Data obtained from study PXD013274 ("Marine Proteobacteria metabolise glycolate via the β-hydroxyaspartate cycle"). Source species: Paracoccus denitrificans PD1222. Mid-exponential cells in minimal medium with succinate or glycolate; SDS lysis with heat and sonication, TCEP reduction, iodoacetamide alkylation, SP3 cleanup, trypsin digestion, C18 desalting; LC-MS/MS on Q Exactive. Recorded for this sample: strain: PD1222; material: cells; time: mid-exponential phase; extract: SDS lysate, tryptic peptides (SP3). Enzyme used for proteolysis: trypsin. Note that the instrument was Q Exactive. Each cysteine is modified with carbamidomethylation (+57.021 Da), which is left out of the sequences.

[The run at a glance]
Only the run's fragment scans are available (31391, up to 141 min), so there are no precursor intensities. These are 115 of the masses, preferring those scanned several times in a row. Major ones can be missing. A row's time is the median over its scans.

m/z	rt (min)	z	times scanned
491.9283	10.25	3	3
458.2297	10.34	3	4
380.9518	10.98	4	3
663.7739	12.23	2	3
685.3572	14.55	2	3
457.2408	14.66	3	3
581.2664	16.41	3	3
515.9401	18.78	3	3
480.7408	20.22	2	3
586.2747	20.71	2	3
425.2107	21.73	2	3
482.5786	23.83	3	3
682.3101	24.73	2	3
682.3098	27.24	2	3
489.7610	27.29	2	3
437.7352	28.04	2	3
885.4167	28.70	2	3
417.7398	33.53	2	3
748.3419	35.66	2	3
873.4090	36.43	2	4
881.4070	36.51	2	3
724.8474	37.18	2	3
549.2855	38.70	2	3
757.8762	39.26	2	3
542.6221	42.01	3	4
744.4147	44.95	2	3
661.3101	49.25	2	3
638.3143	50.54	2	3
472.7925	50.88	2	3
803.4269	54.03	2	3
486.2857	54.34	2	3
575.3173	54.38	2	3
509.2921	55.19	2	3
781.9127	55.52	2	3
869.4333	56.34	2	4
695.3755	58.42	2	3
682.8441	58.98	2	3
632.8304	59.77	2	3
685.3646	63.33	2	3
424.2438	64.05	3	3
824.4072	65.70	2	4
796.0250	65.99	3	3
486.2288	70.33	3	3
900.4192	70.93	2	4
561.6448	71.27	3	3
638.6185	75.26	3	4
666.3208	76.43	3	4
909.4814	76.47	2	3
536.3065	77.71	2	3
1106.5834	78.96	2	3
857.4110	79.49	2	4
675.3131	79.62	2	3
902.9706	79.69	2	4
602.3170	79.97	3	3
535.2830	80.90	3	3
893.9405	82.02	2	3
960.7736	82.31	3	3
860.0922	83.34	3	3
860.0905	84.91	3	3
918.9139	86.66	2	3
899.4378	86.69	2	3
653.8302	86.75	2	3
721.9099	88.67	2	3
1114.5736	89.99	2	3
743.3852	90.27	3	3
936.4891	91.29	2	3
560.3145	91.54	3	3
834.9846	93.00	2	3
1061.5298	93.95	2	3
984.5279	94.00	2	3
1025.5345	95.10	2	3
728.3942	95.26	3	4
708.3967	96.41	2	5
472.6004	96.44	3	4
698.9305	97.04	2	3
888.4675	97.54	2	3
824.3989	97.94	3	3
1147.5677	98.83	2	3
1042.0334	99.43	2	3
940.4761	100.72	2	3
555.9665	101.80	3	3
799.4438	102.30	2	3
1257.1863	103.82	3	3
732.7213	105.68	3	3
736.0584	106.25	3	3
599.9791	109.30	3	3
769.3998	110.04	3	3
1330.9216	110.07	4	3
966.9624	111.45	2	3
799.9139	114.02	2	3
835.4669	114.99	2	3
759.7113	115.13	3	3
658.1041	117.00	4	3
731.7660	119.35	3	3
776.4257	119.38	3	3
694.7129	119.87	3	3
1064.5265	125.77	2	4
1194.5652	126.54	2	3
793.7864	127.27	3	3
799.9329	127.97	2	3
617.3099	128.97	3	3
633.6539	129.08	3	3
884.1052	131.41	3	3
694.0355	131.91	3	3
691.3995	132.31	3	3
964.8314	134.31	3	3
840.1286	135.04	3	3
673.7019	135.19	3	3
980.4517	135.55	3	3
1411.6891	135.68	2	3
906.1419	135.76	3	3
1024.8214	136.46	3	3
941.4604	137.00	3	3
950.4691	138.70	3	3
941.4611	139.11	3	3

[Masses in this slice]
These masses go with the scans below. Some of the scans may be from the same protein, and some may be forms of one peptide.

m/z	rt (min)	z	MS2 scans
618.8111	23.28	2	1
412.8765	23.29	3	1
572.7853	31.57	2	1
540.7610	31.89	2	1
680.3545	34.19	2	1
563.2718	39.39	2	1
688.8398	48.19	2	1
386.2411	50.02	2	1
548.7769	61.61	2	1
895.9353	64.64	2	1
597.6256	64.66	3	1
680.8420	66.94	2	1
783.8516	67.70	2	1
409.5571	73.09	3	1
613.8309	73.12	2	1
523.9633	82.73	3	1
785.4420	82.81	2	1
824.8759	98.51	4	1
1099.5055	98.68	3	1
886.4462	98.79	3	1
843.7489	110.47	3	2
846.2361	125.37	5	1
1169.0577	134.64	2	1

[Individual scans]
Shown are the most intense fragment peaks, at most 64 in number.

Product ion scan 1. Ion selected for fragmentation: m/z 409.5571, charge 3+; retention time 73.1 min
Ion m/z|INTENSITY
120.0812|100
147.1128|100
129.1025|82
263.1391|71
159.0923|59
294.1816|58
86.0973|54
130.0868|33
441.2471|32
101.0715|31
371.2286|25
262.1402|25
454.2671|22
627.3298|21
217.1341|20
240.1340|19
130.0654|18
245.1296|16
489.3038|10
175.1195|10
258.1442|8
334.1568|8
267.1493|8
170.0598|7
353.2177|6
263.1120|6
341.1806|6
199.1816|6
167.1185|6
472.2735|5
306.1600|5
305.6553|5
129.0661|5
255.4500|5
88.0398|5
Peak labels: 147.11 [y1 +K]; 294.18 [y2 +F]; 441.25 [y3 +F]; 627.33 [y4 +W]; 258.14 [b2 +KE]; 371.23 [b3 +L]; 472.27 [b4 +T]; 129.10 [y1-H2O]; 130.09 [y1-NH3]; 305.66 [y4-NH3²⁺]; 240.13 [b2-H2O]; 353.22 [b3-H2O]; 454.27 [b4-H2O]; 306.16 [WF-CO internal]; 334.16 [WF internal]; 86.10 [Imm-L/I]; 101.07 [Imm-Q]; 120.08 [Imm-F]; 159.09 [Imm-W]
Suggested sequence: KELTQWFFK (prob. 99%)

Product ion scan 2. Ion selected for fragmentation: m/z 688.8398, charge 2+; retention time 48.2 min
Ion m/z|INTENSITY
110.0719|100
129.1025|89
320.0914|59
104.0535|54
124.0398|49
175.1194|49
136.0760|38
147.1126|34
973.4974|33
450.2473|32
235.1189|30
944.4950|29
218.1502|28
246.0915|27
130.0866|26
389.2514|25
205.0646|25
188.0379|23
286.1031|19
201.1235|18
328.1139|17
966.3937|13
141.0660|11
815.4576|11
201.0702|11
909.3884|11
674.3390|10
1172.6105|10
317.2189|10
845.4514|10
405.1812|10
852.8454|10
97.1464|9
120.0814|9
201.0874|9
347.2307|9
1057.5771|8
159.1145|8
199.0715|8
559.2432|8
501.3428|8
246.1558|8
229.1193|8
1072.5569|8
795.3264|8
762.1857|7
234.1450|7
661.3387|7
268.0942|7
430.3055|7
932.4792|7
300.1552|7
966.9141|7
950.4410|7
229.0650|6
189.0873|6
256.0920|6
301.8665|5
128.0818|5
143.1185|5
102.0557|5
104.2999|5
Peak labels: 147.11 [y1 +K]; 218.15 [y2 +A]; 317.22 [y3 +V]; 430.31 [y4 +L]; 501.34 [y5 +A]; 815.46 [y8 +QAD]; 944.50 [y9 +E]; 1057.58 [y10 +L]; 1172.61 [y11 +D]; 205.06 [b2 +GM[+15.9949]]; 320.09 [b3 +D]; 129.10 [y1-H2O]; 130.09 [y1-NH3]; 201.12 [y2-NH3]; 141.07 [b2-CH4SO]; 256.09 [b3-CH4SO]; 300.16 [DAL internal]; 102.06 [Imm-E]; 104.05 [Imm-M]
Suggested sequence: GM[+15.9949]DLEQADALVAK (prob. 99%)

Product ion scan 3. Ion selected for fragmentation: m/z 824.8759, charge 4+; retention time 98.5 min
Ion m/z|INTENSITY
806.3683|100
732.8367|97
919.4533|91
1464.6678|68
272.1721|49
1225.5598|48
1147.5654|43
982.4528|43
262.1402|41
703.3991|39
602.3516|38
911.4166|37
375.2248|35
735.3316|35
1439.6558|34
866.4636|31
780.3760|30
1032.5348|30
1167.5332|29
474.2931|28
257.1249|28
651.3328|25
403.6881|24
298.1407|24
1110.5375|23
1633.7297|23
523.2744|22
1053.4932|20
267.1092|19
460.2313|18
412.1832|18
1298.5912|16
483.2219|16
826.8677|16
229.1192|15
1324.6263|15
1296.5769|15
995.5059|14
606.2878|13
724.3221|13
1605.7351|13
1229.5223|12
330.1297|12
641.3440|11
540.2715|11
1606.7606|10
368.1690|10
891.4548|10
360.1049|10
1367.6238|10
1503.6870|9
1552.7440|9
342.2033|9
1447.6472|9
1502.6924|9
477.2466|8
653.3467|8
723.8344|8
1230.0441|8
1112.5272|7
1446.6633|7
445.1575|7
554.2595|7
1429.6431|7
Peak labels: 272.17 [y2 +PR]; 523.27 [y5 +GGH]; 262.14 [y5²⁺]; 651.33 [y6 +Q]; 780.38 [y7 +E]; 911.42 [y8 +M]; 982.45 [y9 +A]; 1053.49 [y10 +A]; 1167.53 [y11 +N]; 1296.58 [y12 +E]; 1367.62 [y13 +A]; 1464.67 [y14 +P]; 732.84 [y14²⁺]; 826.87 [y16²⁺ +GM]; 257.12 [b3 +AQG]; 483.22 [y9-NH3²⁺]; 1446.66 [y14-H2O]; 1447.65 [y14-NH3]; 723.83 [y14-H2O²⁺]; 724.32 [y14-NH3²⁺]; 298.14 [PAE internal]; 412.18 [PAEN internal]; 554.26 [PAENAA internal]
Suggested sequence: AQGFSVLHPMGWDAFGMPAENAAMEQGGHPR (prob. 90%)
Likely interfering peptide: HEPIEEAIIDVDDEYTGAVIDK (3+), giving 267.11 [b2]; 375.22 [y3]; 474.29 [y4]; 477.25 [b4]; 602.35 [y6]; 606.29 [b5]; 703.40 [y7]; 735.33 [b6]; 806.37 [b7]; 866.46 [y8]; 919.45 [b8]; 995.51 [y9]; 1032.53 [b9]; 1110.54 [y10]; 1147.57 [b10]; 1225.56 [y11]; 1324.63 [y12]; 1439.66 [y13]; 1552.74 [y14]; 1605.74 [b14]

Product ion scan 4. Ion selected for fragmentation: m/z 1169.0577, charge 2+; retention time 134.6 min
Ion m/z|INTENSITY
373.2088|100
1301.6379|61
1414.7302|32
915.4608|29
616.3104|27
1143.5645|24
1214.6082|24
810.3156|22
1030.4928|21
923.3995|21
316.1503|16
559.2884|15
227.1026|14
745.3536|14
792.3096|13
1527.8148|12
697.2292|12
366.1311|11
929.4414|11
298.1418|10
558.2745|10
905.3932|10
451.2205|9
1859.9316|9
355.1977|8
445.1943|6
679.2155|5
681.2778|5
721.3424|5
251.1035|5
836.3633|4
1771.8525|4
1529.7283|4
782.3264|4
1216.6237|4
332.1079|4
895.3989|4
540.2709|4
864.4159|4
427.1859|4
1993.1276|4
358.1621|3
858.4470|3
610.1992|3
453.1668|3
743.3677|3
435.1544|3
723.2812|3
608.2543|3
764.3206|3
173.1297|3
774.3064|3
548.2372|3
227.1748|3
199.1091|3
Peak labels: 373.21 [y3 +PEK]; 559.29 [y4 +W]; 616.31 [y5 +G]; 745.35 [y6 +E]; 858.45 [y7 +L]; 915.46 [y8 +G]; 1030.49 [y9 +D]; 1143.56 [y10 +L]; 1214.61 [y11 +A]; 1301.64 [y12 +S]; 1414.73 [y13 +L]; 1527.81 [y14 +L]; 316.15 [b3 +ISD]; 681.28 [b6 +YSD]; 810.32 [b7 +E]; 923.40 [b8 +L]; 355.20 [y3-H2O]; 298.14 [b3-H2O]; 548.24 [b5-H2O]; 792.31 [b7-H2O]; 905.39 [b8-H2O]; 173.13 [a2]; 782.33 [a7]; 199.11 [PE-CO internal]; 227.10 [PE internal]; 227.17 [LL internal]; 251.10 [YS internal]; 332.11 [SDE internal]; 358.16 [DEL internal]; 366.13 [SDY internal]; 445.19 [SDEL internal]
Suggested sequence: ISDYSDELLSALDGLEGWPEK (prob. 99%)

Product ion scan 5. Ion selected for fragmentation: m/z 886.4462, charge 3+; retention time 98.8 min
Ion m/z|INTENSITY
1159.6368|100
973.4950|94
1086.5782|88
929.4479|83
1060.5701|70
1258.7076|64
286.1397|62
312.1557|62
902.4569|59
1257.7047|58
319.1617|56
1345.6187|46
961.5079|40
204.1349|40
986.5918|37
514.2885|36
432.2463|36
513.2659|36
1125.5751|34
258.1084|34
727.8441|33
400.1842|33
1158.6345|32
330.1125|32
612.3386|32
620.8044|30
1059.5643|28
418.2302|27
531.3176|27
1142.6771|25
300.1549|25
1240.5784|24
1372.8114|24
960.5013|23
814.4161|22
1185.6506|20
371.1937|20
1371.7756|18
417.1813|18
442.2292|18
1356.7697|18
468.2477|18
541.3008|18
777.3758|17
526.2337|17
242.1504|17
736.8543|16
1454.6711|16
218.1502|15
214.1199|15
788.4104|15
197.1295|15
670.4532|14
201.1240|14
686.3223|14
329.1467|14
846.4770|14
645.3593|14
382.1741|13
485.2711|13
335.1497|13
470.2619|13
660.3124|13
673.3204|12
Peak labels: 204.13 [y2 +GK]; 319.16 [y3 +D]; 432.25 [y4 +I]; 531.32 [y5 +V]; 788.41 [y7 +EQ]; 902.46 [y8 +N]; 973.50 [y9 +A]; 1086.58 [y10 +L]; 1185.65 [y11 +V]; 814.42 [b7]; 929.45 [b8 +D]; 1125.58 [b10 +PV]; 1240.58 [b11 +D]; 620.80 [b11²⁺]; 686.32 [b12²⁺ +M]; 736.85 [b13²⁺ +T]; 1454.67 [b13-H2O]; 727.84 [b13-H2O²⁺]; 777.38 [b14-H2O²⁺]; 286.14 [IDG internal]; 312.16 [DPV internal]; 470.26 [EQVI internal]
Suggested sequence: KSAQVNWDPVDMTVLANEQVIDGK (prob. 99%)
Likely interfering peptide: AAAGELVVVDSLNIAEAK (2+), giving 214.12 [b3]; 218.15 [y2]; 400.18 [b5]; 418.23 [y4]; 513.27 [b6]; 612.34 [b7]; 645.36 [y6]; 960.50 [y9]; 1059.56 [y10]; 1158.63 [y11]; 1257.70 [y12]

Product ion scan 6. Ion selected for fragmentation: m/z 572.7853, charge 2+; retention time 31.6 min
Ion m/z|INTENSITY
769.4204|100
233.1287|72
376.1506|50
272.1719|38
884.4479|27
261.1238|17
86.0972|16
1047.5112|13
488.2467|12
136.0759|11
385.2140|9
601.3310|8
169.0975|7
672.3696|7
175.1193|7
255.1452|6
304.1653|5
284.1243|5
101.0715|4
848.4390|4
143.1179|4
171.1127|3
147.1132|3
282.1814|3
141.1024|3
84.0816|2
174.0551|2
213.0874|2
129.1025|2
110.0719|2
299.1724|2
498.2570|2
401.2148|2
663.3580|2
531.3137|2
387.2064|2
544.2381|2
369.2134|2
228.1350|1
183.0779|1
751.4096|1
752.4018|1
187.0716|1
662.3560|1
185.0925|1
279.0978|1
Peak labels: 175.12 [y1 +R]; 272.17 [y2 +P]; 401.21 [y3 +E]; 488.25 [y4 +S]; 601.33 [y5 +I]; 672.37 [y6 +A]; 769.42 [y7 +P]; 385.21 [y7²⁺]; 884.45 [y8 +D]; 1047.51 [y9 +Y]; 261.12 [b2 +PY]; 376.15 [b3 +D]; 544.24 [b5 +PA]; 255.15 [y2-NH3]; 751.41 [y7-H2O]; 752.40 [y7-NH3]; 233.13 [a2]; 141.10 [PA-CO internal]; 169.10 [PA internal]; 185.09 [DP-CO internal]; 213.09 [DP internal]; 279.10 [YD internal]; 282.18 [PAI internal]; 284.12 [DPA internal]; 369.21 [PAIS internal]; 498.26 [PAISE internal]; 86.10 [Imm-L/I]; 136.08 [Imm-Y]
Suggested sequence: PYDPAISEPR (prob. 99%)

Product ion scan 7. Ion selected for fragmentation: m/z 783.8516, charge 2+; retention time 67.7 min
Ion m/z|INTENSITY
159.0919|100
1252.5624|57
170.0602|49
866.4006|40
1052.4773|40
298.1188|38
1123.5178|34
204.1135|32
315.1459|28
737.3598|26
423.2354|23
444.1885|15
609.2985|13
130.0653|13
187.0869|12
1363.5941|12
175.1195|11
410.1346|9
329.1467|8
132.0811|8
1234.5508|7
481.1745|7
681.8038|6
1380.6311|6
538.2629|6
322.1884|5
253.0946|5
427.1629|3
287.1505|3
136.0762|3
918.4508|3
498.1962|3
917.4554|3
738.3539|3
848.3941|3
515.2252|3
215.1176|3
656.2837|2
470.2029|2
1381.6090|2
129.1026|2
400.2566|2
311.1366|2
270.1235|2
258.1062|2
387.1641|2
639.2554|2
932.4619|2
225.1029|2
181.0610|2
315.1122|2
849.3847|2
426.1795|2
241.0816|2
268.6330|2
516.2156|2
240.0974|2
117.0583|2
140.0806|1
Peak labels: 175.12 [y1 +R]; 322.19 [y2 +F]; 423.24 [y3 +T]; 538.26 [y4 +D]; 609.30 [y5 +A]; 737.36 [y6 +Q]; 866.40 [y7 +E]; 1052.48 [y8 +W]; 1123.52 [y9 +A]; 1252.56 [y10 +E]; 1380.63 [y11 +Q]; 315.15 [b2 +WQ]; 444.19 [b3 +E]; 515.23 [b4 +A]; 848.39 [y7-H2O]; 1234.55 [y10-H2O]; 1363.59 [y11-NH3]; 681.80 [y11-H2O²⁺]; 298.12 [b2-NH3]; 426.18 [b3-H2O]; 427.16 [b3-NH3]; 498.20 [b4-NH3]; 287.15 [a2]; 311.14 [QEA-H2O internal]; 329.15 [QEA internal]; 387.16 [EAW internal]; 159.09 [Imm-W]
Suggested sequence: WQEAWEQADTFR (prob. 99%)

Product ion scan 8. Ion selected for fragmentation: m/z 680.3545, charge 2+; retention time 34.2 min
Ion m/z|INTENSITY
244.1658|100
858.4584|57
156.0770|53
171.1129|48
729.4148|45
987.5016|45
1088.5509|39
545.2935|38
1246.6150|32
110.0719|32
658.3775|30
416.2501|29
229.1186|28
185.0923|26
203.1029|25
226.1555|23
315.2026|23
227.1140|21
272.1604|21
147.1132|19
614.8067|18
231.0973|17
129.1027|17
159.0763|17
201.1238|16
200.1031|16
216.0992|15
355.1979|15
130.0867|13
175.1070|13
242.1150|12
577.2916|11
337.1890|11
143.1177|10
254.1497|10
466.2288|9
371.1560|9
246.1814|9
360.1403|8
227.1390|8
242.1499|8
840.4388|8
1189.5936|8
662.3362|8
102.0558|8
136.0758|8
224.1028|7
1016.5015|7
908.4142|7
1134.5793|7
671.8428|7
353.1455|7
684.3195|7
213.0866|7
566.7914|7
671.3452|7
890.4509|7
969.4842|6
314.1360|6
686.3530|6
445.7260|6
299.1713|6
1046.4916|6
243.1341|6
Peak labels: 147.11 [y1 +K]; 244.17 [y2 +P]; 315.20 [y3 +A]; 416.25 [y4 +T]; 545.29 [y5 +E]; 658.38 [y6 +I]; 729.41 [y7 +A]; 858.46 [y8 +E]; 987.50 [y9 +E]; 1088.55 [y10 +T]; 1189.59 [y11 +T]; 1246.62 [y12 +G]; 171.11 [b2 +IG]; 272.16 [b3 +T]; 129.10 [y1-H2O]; 130.09 [y1-NH3]; 226.16 [y2-H2O]; 227.14 [y2-NH3]; 840.44 [y8-H2O]; 969.48 [y9-H2O]; 614.81 [y12-H2O²⁺]; 254.15 [b3-H2O]; 355.20 [b4-H2O]; 684.32 [b7-H2O]; 143.12 [a2]; 671.35 [precursor-H2O²⁺]; 671.84 [precursor-NH3²⁺]; 159.08 [GT internal]; 175.11 [TT-CO internal]; 185.09 [TT-H2O internal]; 203.10 [TT internal]; 213.09 [TE-H2O internal]; 231.10 [TE internal]; 243.13 [IE internal]; 360.14 [TEE internal]; 102.06 [Imm-E]
Suggested sequence: IGTTEEAIETAPK (prob. 99%)

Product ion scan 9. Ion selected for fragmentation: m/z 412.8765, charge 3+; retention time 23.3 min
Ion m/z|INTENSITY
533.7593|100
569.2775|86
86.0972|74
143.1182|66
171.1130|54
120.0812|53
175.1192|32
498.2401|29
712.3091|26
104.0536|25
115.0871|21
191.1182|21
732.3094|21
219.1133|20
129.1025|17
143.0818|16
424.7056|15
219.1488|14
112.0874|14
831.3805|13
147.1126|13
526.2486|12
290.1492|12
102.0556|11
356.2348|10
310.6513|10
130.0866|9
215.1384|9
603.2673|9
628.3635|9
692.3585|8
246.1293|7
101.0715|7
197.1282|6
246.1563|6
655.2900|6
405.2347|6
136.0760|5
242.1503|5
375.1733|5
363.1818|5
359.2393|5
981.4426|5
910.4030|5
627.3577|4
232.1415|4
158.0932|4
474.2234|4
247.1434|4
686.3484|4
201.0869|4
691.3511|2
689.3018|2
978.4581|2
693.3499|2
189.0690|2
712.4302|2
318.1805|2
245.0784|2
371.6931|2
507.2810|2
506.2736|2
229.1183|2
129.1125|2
Peak labels: 175.12 [y1 +R]; 246.13 [y3²⁺ +CR]; 310.65 [y4²⁺ +E]; 375.17 [y5²⁺ +E]; 424.71 [y6²⁺ +V]; 498.24 [y7²⁺ +F]; 533.76 [y8²⁺ +A]; 569.28 [y9²⁺ +A]; 171.11 [b2 +VA]; 242.15 [b3 +A]; 158.09 [y1-NH3]; 474.22 [y3-NH3]; 603.27 [y4-NH3]; 732.31 [y5-NH3]; 831.38 [y6-NH3]; 143.12 [a2]; 115.09 [AA-CO internal]; 143.08 [AA internal]; 191.12 [AF-CO internal]; 219.11 [AF internal]; 219.15 [FV-CO internal]; 229.12 [VE internal]; 247.14 [FV internal]; 290.15 [AAF internal]; 318.18 [AFV internal]; 102.06 [Imm-E]; 112.09 [Imm-R-NH3]; 120.08 [Imm-F]; 129.11 [Imm-R]
Suggested sequence: VAAFVEECRR (prob. 99%)
Likely interfering peptide: LGEYMGR (2+), giving 232.14 [y2]; 363.18 [y3]; 526.25 [y4]; 655.29 [y5]; 712.31 [y6]

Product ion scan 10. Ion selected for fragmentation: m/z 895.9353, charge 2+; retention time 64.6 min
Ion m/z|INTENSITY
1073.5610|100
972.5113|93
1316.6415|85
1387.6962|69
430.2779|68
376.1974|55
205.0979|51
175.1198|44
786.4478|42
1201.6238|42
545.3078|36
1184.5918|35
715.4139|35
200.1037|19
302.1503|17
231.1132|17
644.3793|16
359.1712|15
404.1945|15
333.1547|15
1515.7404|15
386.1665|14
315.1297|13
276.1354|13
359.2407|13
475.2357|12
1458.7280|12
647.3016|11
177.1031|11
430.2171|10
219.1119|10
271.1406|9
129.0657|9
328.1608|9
Peak labels: 175.12 [y1 +R]; 359.24 [y3 +AI]; 430.28 [y4 +A]; 545.31 [y5 +D]; 644.38 [y6 +V]; 715.41 [y7 +A]; 786.45 [y8 +A]; 972.51 [y10 +GE]; 1073.56 [y11 +T]; 1201.62 [y12 +Q]; 1316.64 [y13 +D]; 1387.70 [y14 +A]; 1458.73 [y15 +A]; 1515.74 [y16 +G]; 205.10 [b2 +GF]; 276.14 [b3 +A]; 333.15 [b4 +G]; 404.19 [b5 +A]; 475.24 [b6 +A]; 1184.59 [y12-NH3]; 177.10 [a2]; 376.20 [a5]; 129.07 [AG internal]; 200.10 [AGA internal]; 219.11 [FA internal]; 271.14 [AGAA internal]; 315.13 [ADQ internal]; 386.17 [AADQ internal]
Suggested sequence: GFAGAADQTGEAAVDAAIR (prob. 99%)

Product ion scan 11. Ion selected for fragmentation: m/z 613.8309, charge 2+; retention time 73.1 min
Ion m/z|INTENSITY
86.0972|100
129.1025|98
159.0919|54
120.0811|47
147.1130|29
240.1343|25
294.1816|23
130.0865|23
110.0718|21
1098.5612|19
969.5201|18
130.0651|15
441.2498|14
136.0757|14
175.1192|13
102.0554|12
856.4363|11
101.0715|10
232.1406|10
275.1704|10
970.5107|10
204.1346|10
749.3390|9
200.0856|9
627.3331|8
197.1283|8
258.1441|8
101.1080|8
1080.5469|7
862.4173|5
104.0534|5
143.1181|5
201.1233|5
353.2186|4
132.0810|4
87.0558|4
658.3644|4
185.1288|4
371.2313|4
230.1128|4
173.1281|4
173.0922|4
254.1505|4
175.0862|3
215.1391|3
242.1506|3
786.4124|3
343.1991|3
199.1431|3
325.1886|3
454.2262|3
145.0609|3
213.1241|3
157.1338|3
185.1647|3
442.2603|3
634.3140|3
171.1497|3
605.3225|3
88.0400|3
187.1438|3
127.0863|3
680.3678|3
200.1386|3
Same neutral mass as scan 1, in a different charge state and at about the same time. The peaks in common include scan 1's b2, b3, y1, y2, y3 and y4.
Peak labels: 147.11 [y1 +K]; 294.18 [y2 +F]; 441.25 [y3 +F]; 627.33 [y4 +W]; 856.44 [y6 +TQ]; 969.52 [y7 +L]; 1098.56 [y8 +E]; 258.14 [b2 +KE]; 371.23 [b3 +L]; 786.41 [b6 +TQW]; 1080.55 [b8 +FF]; 129.10 [y1-H2O]; 130.09 [y1-NH3]; 240.13 [b2-H2O]; 353.22 [b3-H2O]; 101.11 [a1]; 605.32 [precursor-NH3²⁺]; 187.14 [LT-CO internal]; 197.13 [LT-H2O internal]; 215.14 [LT internal]; 230.11 [TQ internal]; 325.19 [LTQ-H2O internal]; 343.20 [LTQ internal]; 86.10 [Imm-L/I]; 101.07 [Imm-Q]; 102.06 [Imm-E]; 120.08 [Imm-F]; 159.09 [Imm-W]
Suggested sequence: KELTQWFFK (prob. 99%)

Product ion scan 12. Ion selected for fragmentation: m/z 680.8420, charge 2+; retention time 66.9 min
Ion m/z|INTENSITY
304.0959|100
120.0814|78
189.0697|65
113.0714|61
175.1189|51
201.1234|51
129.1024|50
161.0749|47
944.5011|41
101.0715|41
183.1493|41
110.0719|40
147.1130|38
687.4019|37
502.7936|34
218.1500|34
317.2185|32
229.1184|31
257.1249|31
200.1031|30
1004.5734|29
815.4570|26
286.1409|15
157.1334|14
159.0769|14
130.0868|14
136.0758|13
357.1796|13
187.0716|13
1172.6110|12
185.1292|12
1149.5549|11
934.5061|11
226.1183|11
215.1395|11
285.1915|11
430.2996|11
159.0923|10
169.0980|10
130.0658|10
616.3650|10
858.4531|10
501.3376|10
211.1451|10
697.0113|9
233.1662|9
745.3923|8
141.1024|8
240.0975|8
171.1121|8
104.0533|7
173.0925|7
Relative to scan 2, the neutral mass is about 16.00 Da lighter. Recurring here: scan 2's y1, y2, y3, y4, y5, y8, y9 and y11. Shifted by that mass: that scan's b2 to 189.07, b3 to 304.10.
Peak labels: 147.11 [y1 +K]; 218.15 [y2 +A]; 317.22 [y3 +V]; 430.30 [y4 +L]; 501.34 [y5 +A]; 616.37 [y6 +D]; 687.40 [y7 +A]; 815.46 [y8 +Q]; 944.50 [y9 +E]; 1172.61 [y11 +DL]; 189.07 [b2 +GM]; 304.10 [b3 +D]; 129.10 [y1-H2O]; 130.09 [y1-NH3]; 201.12 [y2-NH3]; 161.07 [a2]; 157.13 [AL-CO internal]; 159.08 [AD-CO internal]; 171.11 [VA internal]; 185.13 [AL internal]; 187.07 [AD internal]; 200.10 [QA internal]; 229.12 [DL internal]; 101.07 [Imm-Q]; 104.05 [Imm-M]
Suggested sequence: GMDLEQADALVAK (prob. 99%)

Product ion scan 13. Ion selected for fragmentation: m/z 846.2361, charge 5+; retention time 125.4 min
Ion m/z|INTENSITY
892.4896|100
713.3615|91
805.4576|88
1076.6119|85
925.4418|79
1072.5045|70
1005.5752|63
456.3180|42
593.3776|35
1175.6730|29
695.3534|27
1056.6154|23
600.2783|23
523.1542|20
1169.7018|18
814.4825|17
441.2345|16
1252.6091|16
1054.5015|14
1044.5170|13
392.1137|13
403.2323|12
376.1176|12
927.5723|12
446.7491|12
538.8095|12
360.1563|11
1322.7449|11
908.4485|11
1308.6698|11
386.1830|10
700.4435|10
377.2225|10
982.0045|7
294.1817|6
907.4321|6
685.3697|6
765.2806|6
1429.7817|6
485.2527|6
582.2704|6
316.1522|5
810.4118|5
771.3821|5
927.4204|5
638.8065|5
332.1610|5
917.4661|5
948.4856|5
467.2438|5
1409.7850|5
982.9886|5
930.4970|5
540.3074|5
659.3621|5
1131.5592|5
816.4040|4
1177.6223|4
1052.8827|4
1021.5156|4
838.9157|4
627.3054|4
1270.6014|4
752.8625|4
Peak labels: 456.32 [y4]; 593.38 [y5 +H]; 805.46 [y7 +PD]; 403.23 [y7²⁺]; 892.49 [y8 +S]; 446.75 [y8²⁺]; 1005.58 [y9 +L]; 1076.61 [y10 +A]; 538.81 [y10²⁺]; 1175.67 [y11 +V]; 1322.74 [y12 +F]; 1409.79 [y13 +S]; 1308.67 [y24²⁺]; 386.18 [b3 +FHT]; 485.25 [b4 +V]; 600.28 [b5 +D]; 713.36 [b6 +L]; 810.41 [b7 +P]; 925.44 [b8 +D]; 1072.50 [b9 +F]; 1270.60 [b11 +PT]; 467.24 [b4-H2O]; 582.27 [b5-H2O]; 695.35 [b6-H2O]; 907.43 [b8-H2O]; 1054.50 [b9-H2O]; 1252.61 [b11-H2O]; 685.37 [a6]; 1044.52 [a9]; 316.15 [TVD internal]; 360.16 [PDF internal]; 441.23 [PTIE internal]; 540.31 [PTIEV internal]
Suggested sequence: FHTVDLPDFPTIEVYTTRPDTLMGASFVALSPDHPLVK (prob. 90%)
Likely interfering peptide: DM[+15.9949]EMLEINPLIVMK (2+), giving 377.22 [y3]; 392.11 [b3]; 523.15 [b4]; 700.44 [y6]; 765.28 [b6]; 814.48 [y7]; 927.57 [y8]; 1056.62 [y9]; 1169.70 [y10]; 1429.78 [y12]

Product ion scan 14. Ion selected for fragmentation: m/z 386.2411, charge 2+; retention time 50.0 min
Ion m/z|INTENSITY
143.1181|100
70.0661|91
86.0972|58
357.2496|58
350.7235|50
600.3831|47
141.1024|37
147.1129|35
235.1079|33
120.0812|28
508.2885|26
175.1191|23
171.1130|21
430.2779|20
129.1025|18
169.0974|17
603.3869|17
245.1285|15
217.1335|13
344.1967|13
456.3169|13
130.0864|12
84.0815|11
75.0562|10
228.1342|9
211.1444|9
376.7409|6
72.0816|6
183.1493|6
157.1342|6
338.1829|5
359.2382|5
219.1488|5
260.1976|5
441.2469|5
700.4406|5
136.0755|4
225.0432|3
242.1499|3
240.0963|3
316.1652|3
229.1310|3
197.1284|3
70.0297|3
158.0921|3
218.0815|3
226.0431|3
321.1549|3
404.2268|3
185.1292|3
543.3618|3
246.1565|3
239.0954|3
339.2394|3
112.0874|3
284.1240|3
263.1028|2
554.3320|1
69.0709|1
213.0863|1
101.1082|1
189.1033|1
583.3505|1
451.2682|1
Peak labels: 147.11 [y1 +K]; 260.20 [y2 +L]; 357.25 [y3 +P]; 456.32 [y4 +V]; 603.39 [y5 +F]; 700.44 [y6 +P]; 350.72 [y6²⁺]; 169.10 [b2 +AP]; 316.17 [b3 +F]; 129.10 [y1-H2O]; 130.09 [y1-NH3]; 339.24 [y3-H2O]; 141.10 [a2]; 183.15 [PL-CO internal]; 197.13 [VP internal]; 211.14 [PL internal]; 217.13 [PF-CO internal]; 245.13 [PF internal]; 344.20 [PFV internal]; 441.25 [PFVP internal]; 554.33 [PFVPL internal]; 70.07 [Imm-P]; 72.08 [Imm-V]; 84.08 [Imm-K-NH3]; 86.10 [Imm-L/I]; 101.11 [Imm-K]; 120.08 [Imm-F]
Suggested sequence: APFVPLK (prob. 99%)
Likely interfering peptide: GIGLAIAR (2+), giving 171.11 [b2]; 175.12 [y1]; 228.13 [b3]; 246.16 [y2]; 359.24 [y3]; 430.28 [y4]; 543.36 [y5]; 600.38 [y6]

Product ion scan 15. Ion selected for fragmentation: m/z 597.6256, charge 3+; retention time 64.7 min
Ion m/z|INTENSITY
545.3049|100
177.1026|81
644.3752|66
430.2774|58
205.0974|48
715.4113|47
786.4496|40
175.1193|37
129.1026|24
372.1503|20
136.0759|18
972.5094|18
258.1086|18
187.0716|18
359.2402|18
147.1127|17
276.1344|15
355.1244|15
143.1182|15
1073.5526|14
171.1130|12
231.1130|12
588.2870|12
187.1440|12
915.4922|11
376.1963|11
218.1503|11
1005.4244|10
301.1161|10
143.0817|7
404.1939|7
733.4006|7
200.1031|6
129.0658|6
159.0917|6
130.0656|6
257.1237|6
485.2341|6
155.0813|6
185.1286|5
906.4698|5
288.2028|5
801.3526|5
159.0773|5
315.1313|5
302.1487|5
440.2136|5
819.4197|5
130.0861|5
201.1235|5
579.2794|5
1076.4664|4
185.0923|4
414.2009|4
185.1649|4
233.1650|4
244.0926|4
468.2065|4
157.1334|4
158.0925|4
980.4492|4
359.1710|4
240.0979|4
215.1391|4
Same neutral mass as scan 10, at another charge and at about the same time. Shared peaks include scan 10's y3, y4, y5, y6, y7, y8, y10 and y11.
Peak labels: 175.12 [y1 +R]; 288.20 [y2 +I]; 359.24 [y3 +A]; 430.28 [y4 +A]; 545.30 [y5 +D]; 644.38 [y6 +V]; 715.41 [y7 +A]; 786.45 [y8 +A]; 915.49 [y9 +E]; 972.51 [y10 +G]; 1073.55 [y11 +T]; 205.10 [b2 +GF]; 276.13 [b3 +A]; 404.19 [b5 +GA]; 1005.42 [b11]; 1076.47 [b12 +A]; 158.09 [y1-NH3]; 801.35 [b9-H2O]; 177.10 [a2]; 376.20 [a5]; 129.07 [AG internal]; 143.08 [AA internal]; 143.12 [AV-CO internal]; 157.13 [AI-CO internal]; 159.08 [TG internal]; 171.11 [AV internal]; 185.13 [AI internal]; 187.07 [AD internal]; 200.10 [AGA internal]; 244.09 [DQ internal]; 258.11 [AAD internal]; 315.13 [ADQ internal]
Suggested sequence: GFAGAADQTGEAAVDAAIR (prob. 99%)

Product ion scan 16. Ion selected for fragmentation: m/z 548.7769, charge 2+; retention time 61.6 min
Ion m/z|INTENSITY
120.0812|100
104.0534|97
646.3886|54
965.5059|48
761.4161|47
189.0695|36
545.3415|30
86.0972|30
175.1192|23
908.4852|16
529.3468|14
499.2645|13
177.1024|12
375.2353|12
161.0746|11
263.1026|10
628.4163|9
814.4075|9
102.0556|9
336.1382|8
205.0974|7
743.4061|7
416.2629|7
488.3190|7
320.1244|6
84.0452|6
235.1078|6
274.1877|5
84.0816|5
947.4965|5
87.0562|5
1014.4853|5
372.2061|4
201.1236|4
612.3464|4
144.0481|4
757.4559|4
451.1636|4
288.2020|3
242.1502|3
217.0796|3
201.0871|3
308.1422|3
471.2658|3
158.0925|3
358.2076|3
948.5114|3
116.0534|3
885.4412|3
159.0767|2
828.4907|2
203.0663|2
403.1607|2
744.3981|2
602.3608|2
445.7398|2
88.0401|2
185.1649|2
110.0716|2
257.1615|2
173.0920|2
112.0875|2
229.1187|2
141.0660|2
Peak labels: 175.12 [y1 +R]; 274.19 [y2 +V]; 375.24 [y3 +T]; 488.32 [y4 +L]; 545.34 [y5 +G]; 646.39 [y6 +T]; 761.42 [y7 +D]; 908.49 [y8 +F]; 965.51 [y9 +G]; 189.07 [b2 +MG]; 336.14 [b3 +F]; 451.16 [b4 +D]; 158.09 [y1-NH3]; 257.16 [y2-NH3]; 358.21 [y3-NH3]; 743.41 [y7-H2O]; 372.21 [y7-H2O²⁺]; 445.74 [y8-H2O²⁺]; 947.50 [y9-H2O]; 161.07 [a2]; 308.14 [a3]; 141.07 [TG-H2O internal]; 159.08 [TG internal]; 177.10 [GF-CO internal]; 201.12 [TV internal]; 205.10 [GF internal]; 235.11 [FD-CO internal]; 263.10 [FD internal]; 320.12 [GFD internal]; 86.10 [Imm-L/I]; 88.04 [Imm-D]; 104.05 [Imm-M]; 112.09 [Imm-R-NH3]; 120.08 [Imm-F]
Suggested sequence: MGFDTGLTVR (prob. 99%)
Likely interfering peptide: RVNELSDAEVLQIR (3+), giving 288.20 [y2]; 416.26 [y3]; 499.26 [b4]; 529.35 [y4]; 612.35 [b5]; 628.42 [y5]; 757.46 [y6]; 814.41 [b7]; 828.49 [y7]; 885.44 [b8]; 1014.49 [b9]

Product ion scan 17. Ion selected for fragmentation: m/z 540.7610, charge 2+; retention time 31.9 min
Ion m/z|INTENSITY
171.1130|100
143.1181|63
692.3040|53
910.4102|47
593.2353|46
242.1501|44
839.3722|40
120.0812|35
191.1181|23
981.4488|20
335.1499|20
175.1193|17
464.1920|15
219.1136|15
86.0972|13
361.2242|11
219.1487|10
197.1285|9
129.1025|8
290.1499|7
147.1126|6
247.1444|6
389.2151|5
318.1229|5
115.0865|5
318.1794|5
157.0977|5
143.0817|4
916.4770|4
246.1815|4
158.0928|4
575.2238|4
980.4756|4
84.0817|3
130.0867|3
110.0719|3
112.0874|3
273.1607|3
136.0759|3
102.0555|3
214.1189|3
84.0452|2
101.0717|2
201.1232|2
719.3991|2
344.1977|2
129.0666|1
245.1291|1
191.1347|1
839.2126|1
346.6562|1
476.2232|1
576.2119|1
Against scan 9, the neutral mass is about 156.10 Da lighter. The peaks in common include that scan's b2, b3 and y1. Shifted by that mass, divided by the ion's charge: that scan's y6²⁺ to 346.66 (y5²⁺ here).
Peak labels: 175.12 [y1 +R]; 335.15 [y2 +C]; 464.19 [y3 +E]; 593.24 [y4 +E]; 692.30 [y5 +V]; 346.66 [y5²⁺]; 839.37 [y6 +F]; 910.41 [y7 +A]; 981.45 [y8 +A]; 171.11 [b2 +VA]; 242.15 [b3 +A]; 389.22 [b4 +F]; 158.09 [y1-NH3]; 318.12 [y2-NH3]; 575.22 [y4-H2O]; 576.21 [y4-NH3]; 143.12 [a2]; 361.22 [a4]; 115.09 [AA-CO internal]; 143.08 [AA internal]; 191.12 [AF-CO internal]; 219.11 [AF internal]; 219.15 [FV-CO internal]; 247.14 [FV internal]; 290.15 [AAF internal]; 318.18 [AFV internal]; 84.05 [Imm-E-H2O]; 102.06 [Imm-E]; 112.09 [Imm-R-NH3]; 120.08 [Imm-F]
Suggested sequence: VAAFVEECR (prob. 99%)

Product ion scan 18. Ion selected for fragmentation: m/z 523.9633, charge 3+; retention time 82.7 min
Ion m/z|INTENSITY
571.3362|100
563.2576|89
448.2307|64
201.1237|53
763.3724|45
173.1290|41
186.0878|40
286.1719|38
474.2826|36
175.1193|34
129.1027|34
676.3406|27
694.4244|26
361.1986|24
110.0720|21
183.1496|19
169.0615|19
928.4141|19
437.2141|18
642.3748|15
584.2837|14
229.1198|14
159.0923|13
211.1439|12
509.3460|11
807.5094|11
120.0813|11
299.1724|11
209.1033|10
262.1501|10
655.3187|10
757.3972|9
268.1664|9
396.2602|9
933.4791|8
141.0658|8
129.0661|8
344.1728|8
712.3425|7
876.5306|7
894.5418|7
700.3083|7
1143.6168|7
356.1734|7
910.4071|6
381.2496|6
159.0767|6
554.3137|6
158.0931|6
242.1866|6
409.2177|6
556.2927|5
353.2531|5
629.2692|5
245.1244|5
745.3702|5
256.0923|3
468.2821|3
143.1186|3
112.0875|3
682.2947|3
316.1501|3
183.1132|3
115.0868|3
Peak labels: 175.12 [y1 +R]; 262.15 [y2 +S]; 448.23 [y3 +W]; 563.26 [y4 +D]; 676.34 [y5 +I]; 763.37 [y6 +S]; 933.48 [y8 +GL]; 1143.62 [y10 +PL]; 186.09 [b2 +GQ]; 299.17 [b3 +L]; 694.42 [b7]; 807.51 [b8 +L]; 894.54 [b9 +S]; 245.12 [y2-NH3]; 745.37 [y6-H2O]; 169.06 [b2-NH3]; 876.53 [b9-H2O]; 158.09 [a2]; 173.13 [LS-CO internal]; 183.11 [LS-H2O internal]; 183.15 [PL-CO internal]; 201.12 [LS internal]; 211.14 [PL internal]; 242.19 [LK internal]; 268.17 [PLG internal]; 316.15 [SID internal]; 381.25 [PLGL internal]; 396.26 [KPLG internal]; 468.28 [PLGLS internal]; 112.09 [Imm-R-NH3]; 159.09 [Imm-W]
Suggested sequence: GQLKPLGLSIDWSR (prob. 99%)
Likely interfering peptide: DLAHFAGTDAPLWR (3+), giving 229.12 [b2]; 361.20 [y2]; 437.21 [b4]; 474.28 [y3]; 571.34 [y4]; 584.28 [b5]; 642.37 [y5]; 655.32 [b6]; 712.34 [b7]; 757.40 [y6]; 928.41 [b9]

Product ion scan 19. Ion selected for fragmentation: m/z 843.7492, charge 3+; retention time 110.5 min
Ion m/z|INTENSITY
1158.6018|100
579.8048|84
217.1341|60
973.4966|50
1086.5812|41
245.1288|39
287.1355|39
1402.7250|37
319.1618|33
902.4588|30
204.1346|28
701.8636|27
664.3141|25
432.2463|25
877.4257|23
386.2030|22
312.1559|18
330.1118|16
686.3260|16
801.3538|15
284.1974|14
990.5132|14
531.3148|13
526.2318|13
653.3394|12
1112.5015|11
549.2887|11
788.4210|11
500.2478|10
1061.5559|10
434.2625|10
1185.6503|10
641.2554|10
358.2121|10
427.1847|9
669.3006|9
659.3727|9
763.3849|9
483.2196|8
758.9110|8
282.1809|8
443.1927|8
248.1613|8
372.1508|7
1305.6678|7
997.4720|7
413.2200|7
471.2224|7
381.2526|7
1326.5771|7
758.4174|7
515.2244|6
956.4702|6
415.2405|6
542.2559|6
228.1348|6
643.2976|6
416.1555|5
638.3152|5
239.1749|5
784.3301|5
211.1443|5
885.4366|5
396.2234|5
Relative to scan 5, the neutral mass is about 128.09 Da lighter. Recurring here: that scan's y3, y4, y5, y7, y8, y9, y10 and y11. Shifted by that mass: that scan's b7 to 686.33 (b6 here), b8 to 801.35 (b7 here), b10 to 997.47 (b9 here), b11 to 1112.50 (b10 here).
Peak labels: 204.13 [y2 +GK]; 319.16 [y3 +D]; 432.25 [y4 +I]; 531.31 [y5 +V]; 659.37 [y6 +Q]; 788.42 [y7 +E]; 902.46 [y8 +N]; 973.50 [y9 +A]; 1086.58 [y10 +L]; 1185.65 [y11 +V]; 287.14 [b3 +SAQ]; 386.20 [b4 +V]; 500.25 [b5 +N]; 686.33 [b6 +W]; 801.35 [b7 +D]; 997.47 [b9 +PV]; 1112.50 [b10 +D]; 885.44 [y8-NH3]; 956.47 [y9-NH3]; 483.22 [b5-NH3]; 669.30 [b6-NH3]; 784.33 [b7-NH3]; 1326.58 [b12-H2O]; 358.21 [a4]; 284.20 [VLA internal]; 312.16 [DPV internal]; 372.15 [NEQ internal]; 416.16 [NWD internal]; 427.18 [DPVD internal]; 443.19 [ANEQ internal]; 471.22 [NEQV internal]; 515.22 [VNWD internal]
Suggested sequence: SAQVNWDPVDMTVLANEQVIDGK (prob. 99%)

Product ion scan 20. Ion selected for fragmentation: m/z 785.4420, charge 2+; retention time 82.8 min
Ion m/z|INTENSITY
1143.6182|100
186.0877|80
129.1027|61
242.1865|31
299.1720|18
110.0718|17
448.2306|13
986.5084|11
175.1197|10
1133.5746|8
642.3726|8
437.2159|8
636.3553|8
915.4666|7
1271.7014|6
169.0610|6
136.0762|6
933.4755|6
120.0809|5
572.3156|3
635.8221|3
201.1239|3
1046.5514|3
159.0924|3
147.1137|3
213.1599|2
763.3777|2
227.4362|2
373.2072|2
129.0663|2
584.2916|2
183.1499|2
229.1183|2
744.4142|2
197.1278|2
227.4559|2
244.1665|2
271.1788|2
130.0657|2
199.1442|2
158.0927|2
The same neutral mass as scan 18, at another charge and at about the same time. Shared peaks include that scan's b2, b3, y1, y3, y6, y8 and y10.
Peak labels: 175.12 [y1 +R]; 448.23 [y3 +WS]; 763.38 [y6 +SID]; 933.48 [y8 +GL]; 1046.55 [y9 +L]; 1143.62 [y10 +P]; 572.32 [y10²⁺]; 1271.70 [y11 +K]; 636.36 [y11²⁺]; 186.09 [b2 +GQ]; 299.17 [b3 +L]; 915.47 [y8-H2O]; 169.06 [b2-NH3]; 158.09 [a2]; 271.18 [a3]; 201.12 [LS internal]; 229.12 [ID internal]; 242.19 [LK internal]; 159.09 [Imm-W]
Suggested sequence: GQLKPLGLSIDWSR (prob. 99%)

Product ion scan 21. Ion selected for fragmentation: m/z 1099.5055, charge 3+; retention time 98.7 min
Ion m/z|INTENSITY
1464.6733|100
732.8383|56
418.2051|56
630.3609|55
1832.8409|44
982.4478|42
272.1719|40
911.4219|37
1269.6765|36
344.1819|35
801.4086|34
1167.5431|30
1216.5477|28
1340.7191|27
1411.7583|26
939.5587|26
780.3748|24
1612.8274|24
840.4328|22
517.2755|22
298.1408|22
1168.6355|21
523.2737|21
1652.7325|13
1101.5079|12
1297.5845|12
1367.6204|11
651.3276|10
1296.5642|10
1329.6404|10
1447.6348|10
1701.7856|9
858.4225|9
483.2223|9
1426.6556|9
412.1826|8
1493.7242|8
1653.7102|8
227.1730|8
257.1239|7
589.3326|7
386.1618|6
Same neutral mass as scan 3, at another charge and at about the same time. Shared peaks include that scan's y7, y8, y9, y11, y12, y13, y14 and y14²⁺.
Peak labels: 272.17 [y2 +PR]; 523.27 [y5 +GGH]; 651.33 [y6 +Q]; 780.37 [y7 +E]; 911.42 [y8 +M]; 982.45 [y9 +A]; 1167.54 [y11 +NA]; 1296.56 [y12 +E]; 1367.62 [y13 +A]; 1464.67 [y14 +P]; 732.84 [y14²⁺]; 1652.73 [y16 +GM]; 1297.58 [y24²⁺]; 257.12 [b3 +AQG]; 840.43 [b8]; 1426.66 [b13]; 1701.79 [b16 +AFG]; 1832.84 [b17 +M]; 483.22 [y9-NH3²⁺]; 1447.63 [y14-NH3]; 298.14 [PAE internal]; 412.18 [PAEN internal]
Suggested sequence: AQGFSVLHPMGWDAFGMPAENAAMEQGGHPR (prob. 90%)

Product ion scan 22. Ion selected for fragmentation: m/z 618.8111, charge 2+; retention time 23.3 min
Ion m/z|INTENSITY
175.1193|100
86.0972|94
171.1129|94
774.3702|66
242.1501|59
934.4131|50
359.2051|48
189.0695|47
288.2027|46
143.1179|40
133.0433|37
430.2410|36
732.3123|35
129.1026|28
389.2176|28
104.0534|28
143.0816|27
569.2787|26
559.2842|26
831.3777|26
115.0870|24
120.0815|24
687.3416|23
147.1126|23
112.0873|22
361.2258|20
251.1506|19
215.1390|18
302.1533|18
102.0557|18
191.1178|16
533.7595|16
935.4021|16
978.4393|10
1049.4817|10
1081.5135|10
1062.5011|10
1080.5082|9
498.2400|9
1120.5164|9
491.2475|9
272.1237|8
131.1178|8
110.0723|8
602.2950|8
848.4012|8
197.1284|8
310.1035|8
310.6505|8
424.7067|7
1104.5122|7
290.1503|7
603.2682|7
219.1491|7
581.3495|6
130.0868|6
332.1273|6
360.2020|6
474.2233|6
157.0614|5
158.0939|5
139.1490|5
The same neutral mass as scan 9, in a different charge state and at about the same time. Shared peaks include scan 9's b2, b3, y1, y6²⁺, y7²⁺, y8²⁺ and y9²⁺.
Peak labels: 175.12 [y1 +R]; 491.25 [y3 +CR]; 848.40 [y6 +VEE]; 424.71 [y6²⁺]; 498.24 [y7²⁺ +F]; 533.76 [y8²⁺ +A]; 569.28 [y9²⁺ +A]; 171.11 [b2 +VA]; 242.15 [b3 +A]; 389.22 [b4 +F]; 1062.50 [b9]; 158.09 [y1-NH3]; 474.22 [y3-NH3]; 603.27 [y4-NH3]; 732.31 [y5-NH3]; 831.38 [y6-NH3]; 978.44 [y7-NH3]; 1049.48 [y8-NH3]; 1120.52 [y9-NH3]; 143.12 [a2]; 361.23 [a4]; 290.15 [AAF internal]; 102.06 [Imm-E]; 112.09 [Imm-R-NH3]; 120.08 [Imm-F]; 133.04 [Imm-C(cam)]
Suggested sequence: VAAFVEECRR (prob. 99%)
Likely interfering peptide: MGLCSQEAPSR (2+), giving 189.07 [b2]; 302.15 [b3]; 359.21 [y3]; 430.24 [y4]; 559.28 [y5]; 687.34 [y6]; 774.37 [y7]; 1104.51 [y10]

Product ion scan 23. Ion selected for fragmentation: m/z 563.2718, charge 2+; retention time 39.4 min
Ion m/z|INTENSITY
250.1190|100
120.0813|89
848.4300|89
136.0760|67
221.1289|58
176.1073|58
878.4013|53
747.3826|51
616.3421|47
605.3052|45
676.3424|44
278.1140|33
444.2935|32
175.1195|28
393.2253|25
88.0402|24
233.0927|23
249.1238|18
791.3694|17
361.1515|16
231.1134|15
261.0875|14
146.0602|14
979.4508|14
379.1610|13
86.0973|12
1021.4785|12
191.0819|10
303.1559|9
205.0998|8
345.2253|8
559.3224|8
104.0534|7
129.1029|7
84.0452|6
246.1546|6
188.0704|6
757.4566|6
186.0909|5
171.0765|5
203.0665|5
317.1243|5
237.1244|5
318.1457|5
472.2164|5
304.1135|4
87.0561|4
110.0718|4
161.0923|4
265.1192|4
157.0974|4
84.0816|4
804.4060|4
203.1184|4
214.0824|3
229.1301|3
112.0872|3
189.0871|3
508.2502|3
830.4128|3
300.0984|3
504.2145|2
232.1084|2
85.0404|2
Peak labels: 175.12 [y1 +R]; 246.15 [y2 +A]; 345.23 [y3 +V]; 444.29 [y4 +V]; 559.32 [y5 +D]; 616.34 [y6 +G]; 747.38 [y7 +M]; 848.43 [y8 +T]; 278.11 [b2 +NY]; 379.16 [b3 +T]; 229.13 [y2-NH3]; 830.41 [y8-H2O]; 261.09 [b2-NH3]; 361.15 [b3-H2O]; 87.06 [a1]; 250.12 [a2]; 237.12 [YT-CO internal]; 265.12 [YT internal]; 88.04 [Imm-D]; 104.05 [Imm-M]; 112.09 [Imm-R-NH3]; 136.08 [Imm-Y]
Suggested sequence: NYTMGDVVAR (prob. 99%)
Likely interfering peptide: FTSDAPDAFR (2+), giving 249.12 [b2]; 393.23 [y3]; 508.25 [y4]; 605.31 [y5]; 676.34 [y6]; 791.37 [y7]; 878.40 [y8]; 979.45 [y9]

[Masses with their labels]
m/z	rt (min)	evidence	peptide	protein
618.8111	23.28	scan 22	VAAFVEECRR	leuS
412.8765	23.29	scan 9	VAAFVEECRR	leuS
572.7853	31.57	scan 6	PYDPAISEPR	leuS
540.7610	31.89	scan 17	VAAFVEECR	leuS
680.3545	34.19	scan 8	IGTTEEAIETAPK	leuS
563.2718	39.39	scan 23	NYTMGDVVAR	leuS
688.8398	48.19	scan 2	GM[+15.9949]DLEQADALVAK	leuS
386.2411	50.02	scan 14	APFVPLK	leuS
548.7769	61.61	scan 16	MGFDTGLTVR	leuS
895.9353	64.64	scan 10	GFAGAADQTGEAAVDAAIR	leuS
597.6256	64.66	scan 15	GFAGAADQTGEAAVDAAIR	leuS
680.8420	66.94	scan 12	GMDLEQADALVAK	leuS
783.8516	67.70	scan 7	WQEAWEQADTFR	leuS
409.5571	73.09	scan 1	KELTQWFFK	leuS
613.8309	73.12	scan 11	KELTQWFFK	leuS
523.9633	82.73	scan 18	GQLKPLGLSIDWSR	leuS
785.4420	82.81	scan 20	GQLKPLGLSIDWSR	leuS
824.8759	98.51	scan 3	AQGFSVLHPMGWDAFGMPAENAAMEQGGHPR	leuS
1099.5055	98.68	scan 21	AQGFSVLHPMGWDAFGMPAENAAMEQGGHPR	leuS
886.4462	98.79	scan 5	KSAQVNWDPVDMTVLANEQVIDGK	leuS
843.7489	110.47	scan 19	SAQVNWDPVDMTVLANEQVIDGK	leuS
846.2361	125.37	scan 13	FHTVDLPDFPTIEVYTTRPDTLMGASFVALSPDHPLVK	leuS
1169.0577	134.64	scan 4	ISDYSDELLSALDGLEGWPEK	leuS

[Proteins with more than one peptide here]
- Scans 1, 2, 3, 4, 5, 6, 7, 8, 9, 10, 11, 12, 13, 14, 15, 16, 17, 18, 19, 20, 21, 22 and 23: 17 peptides of Leucine--tRNA ligase (leuS, A1B5Q5). These scans cover residues 2-23, 52-61, 65-95, 107-120, 149-172, 183-212, 231-268, 277-309, 364-383 and 392-410 of its 844 residues.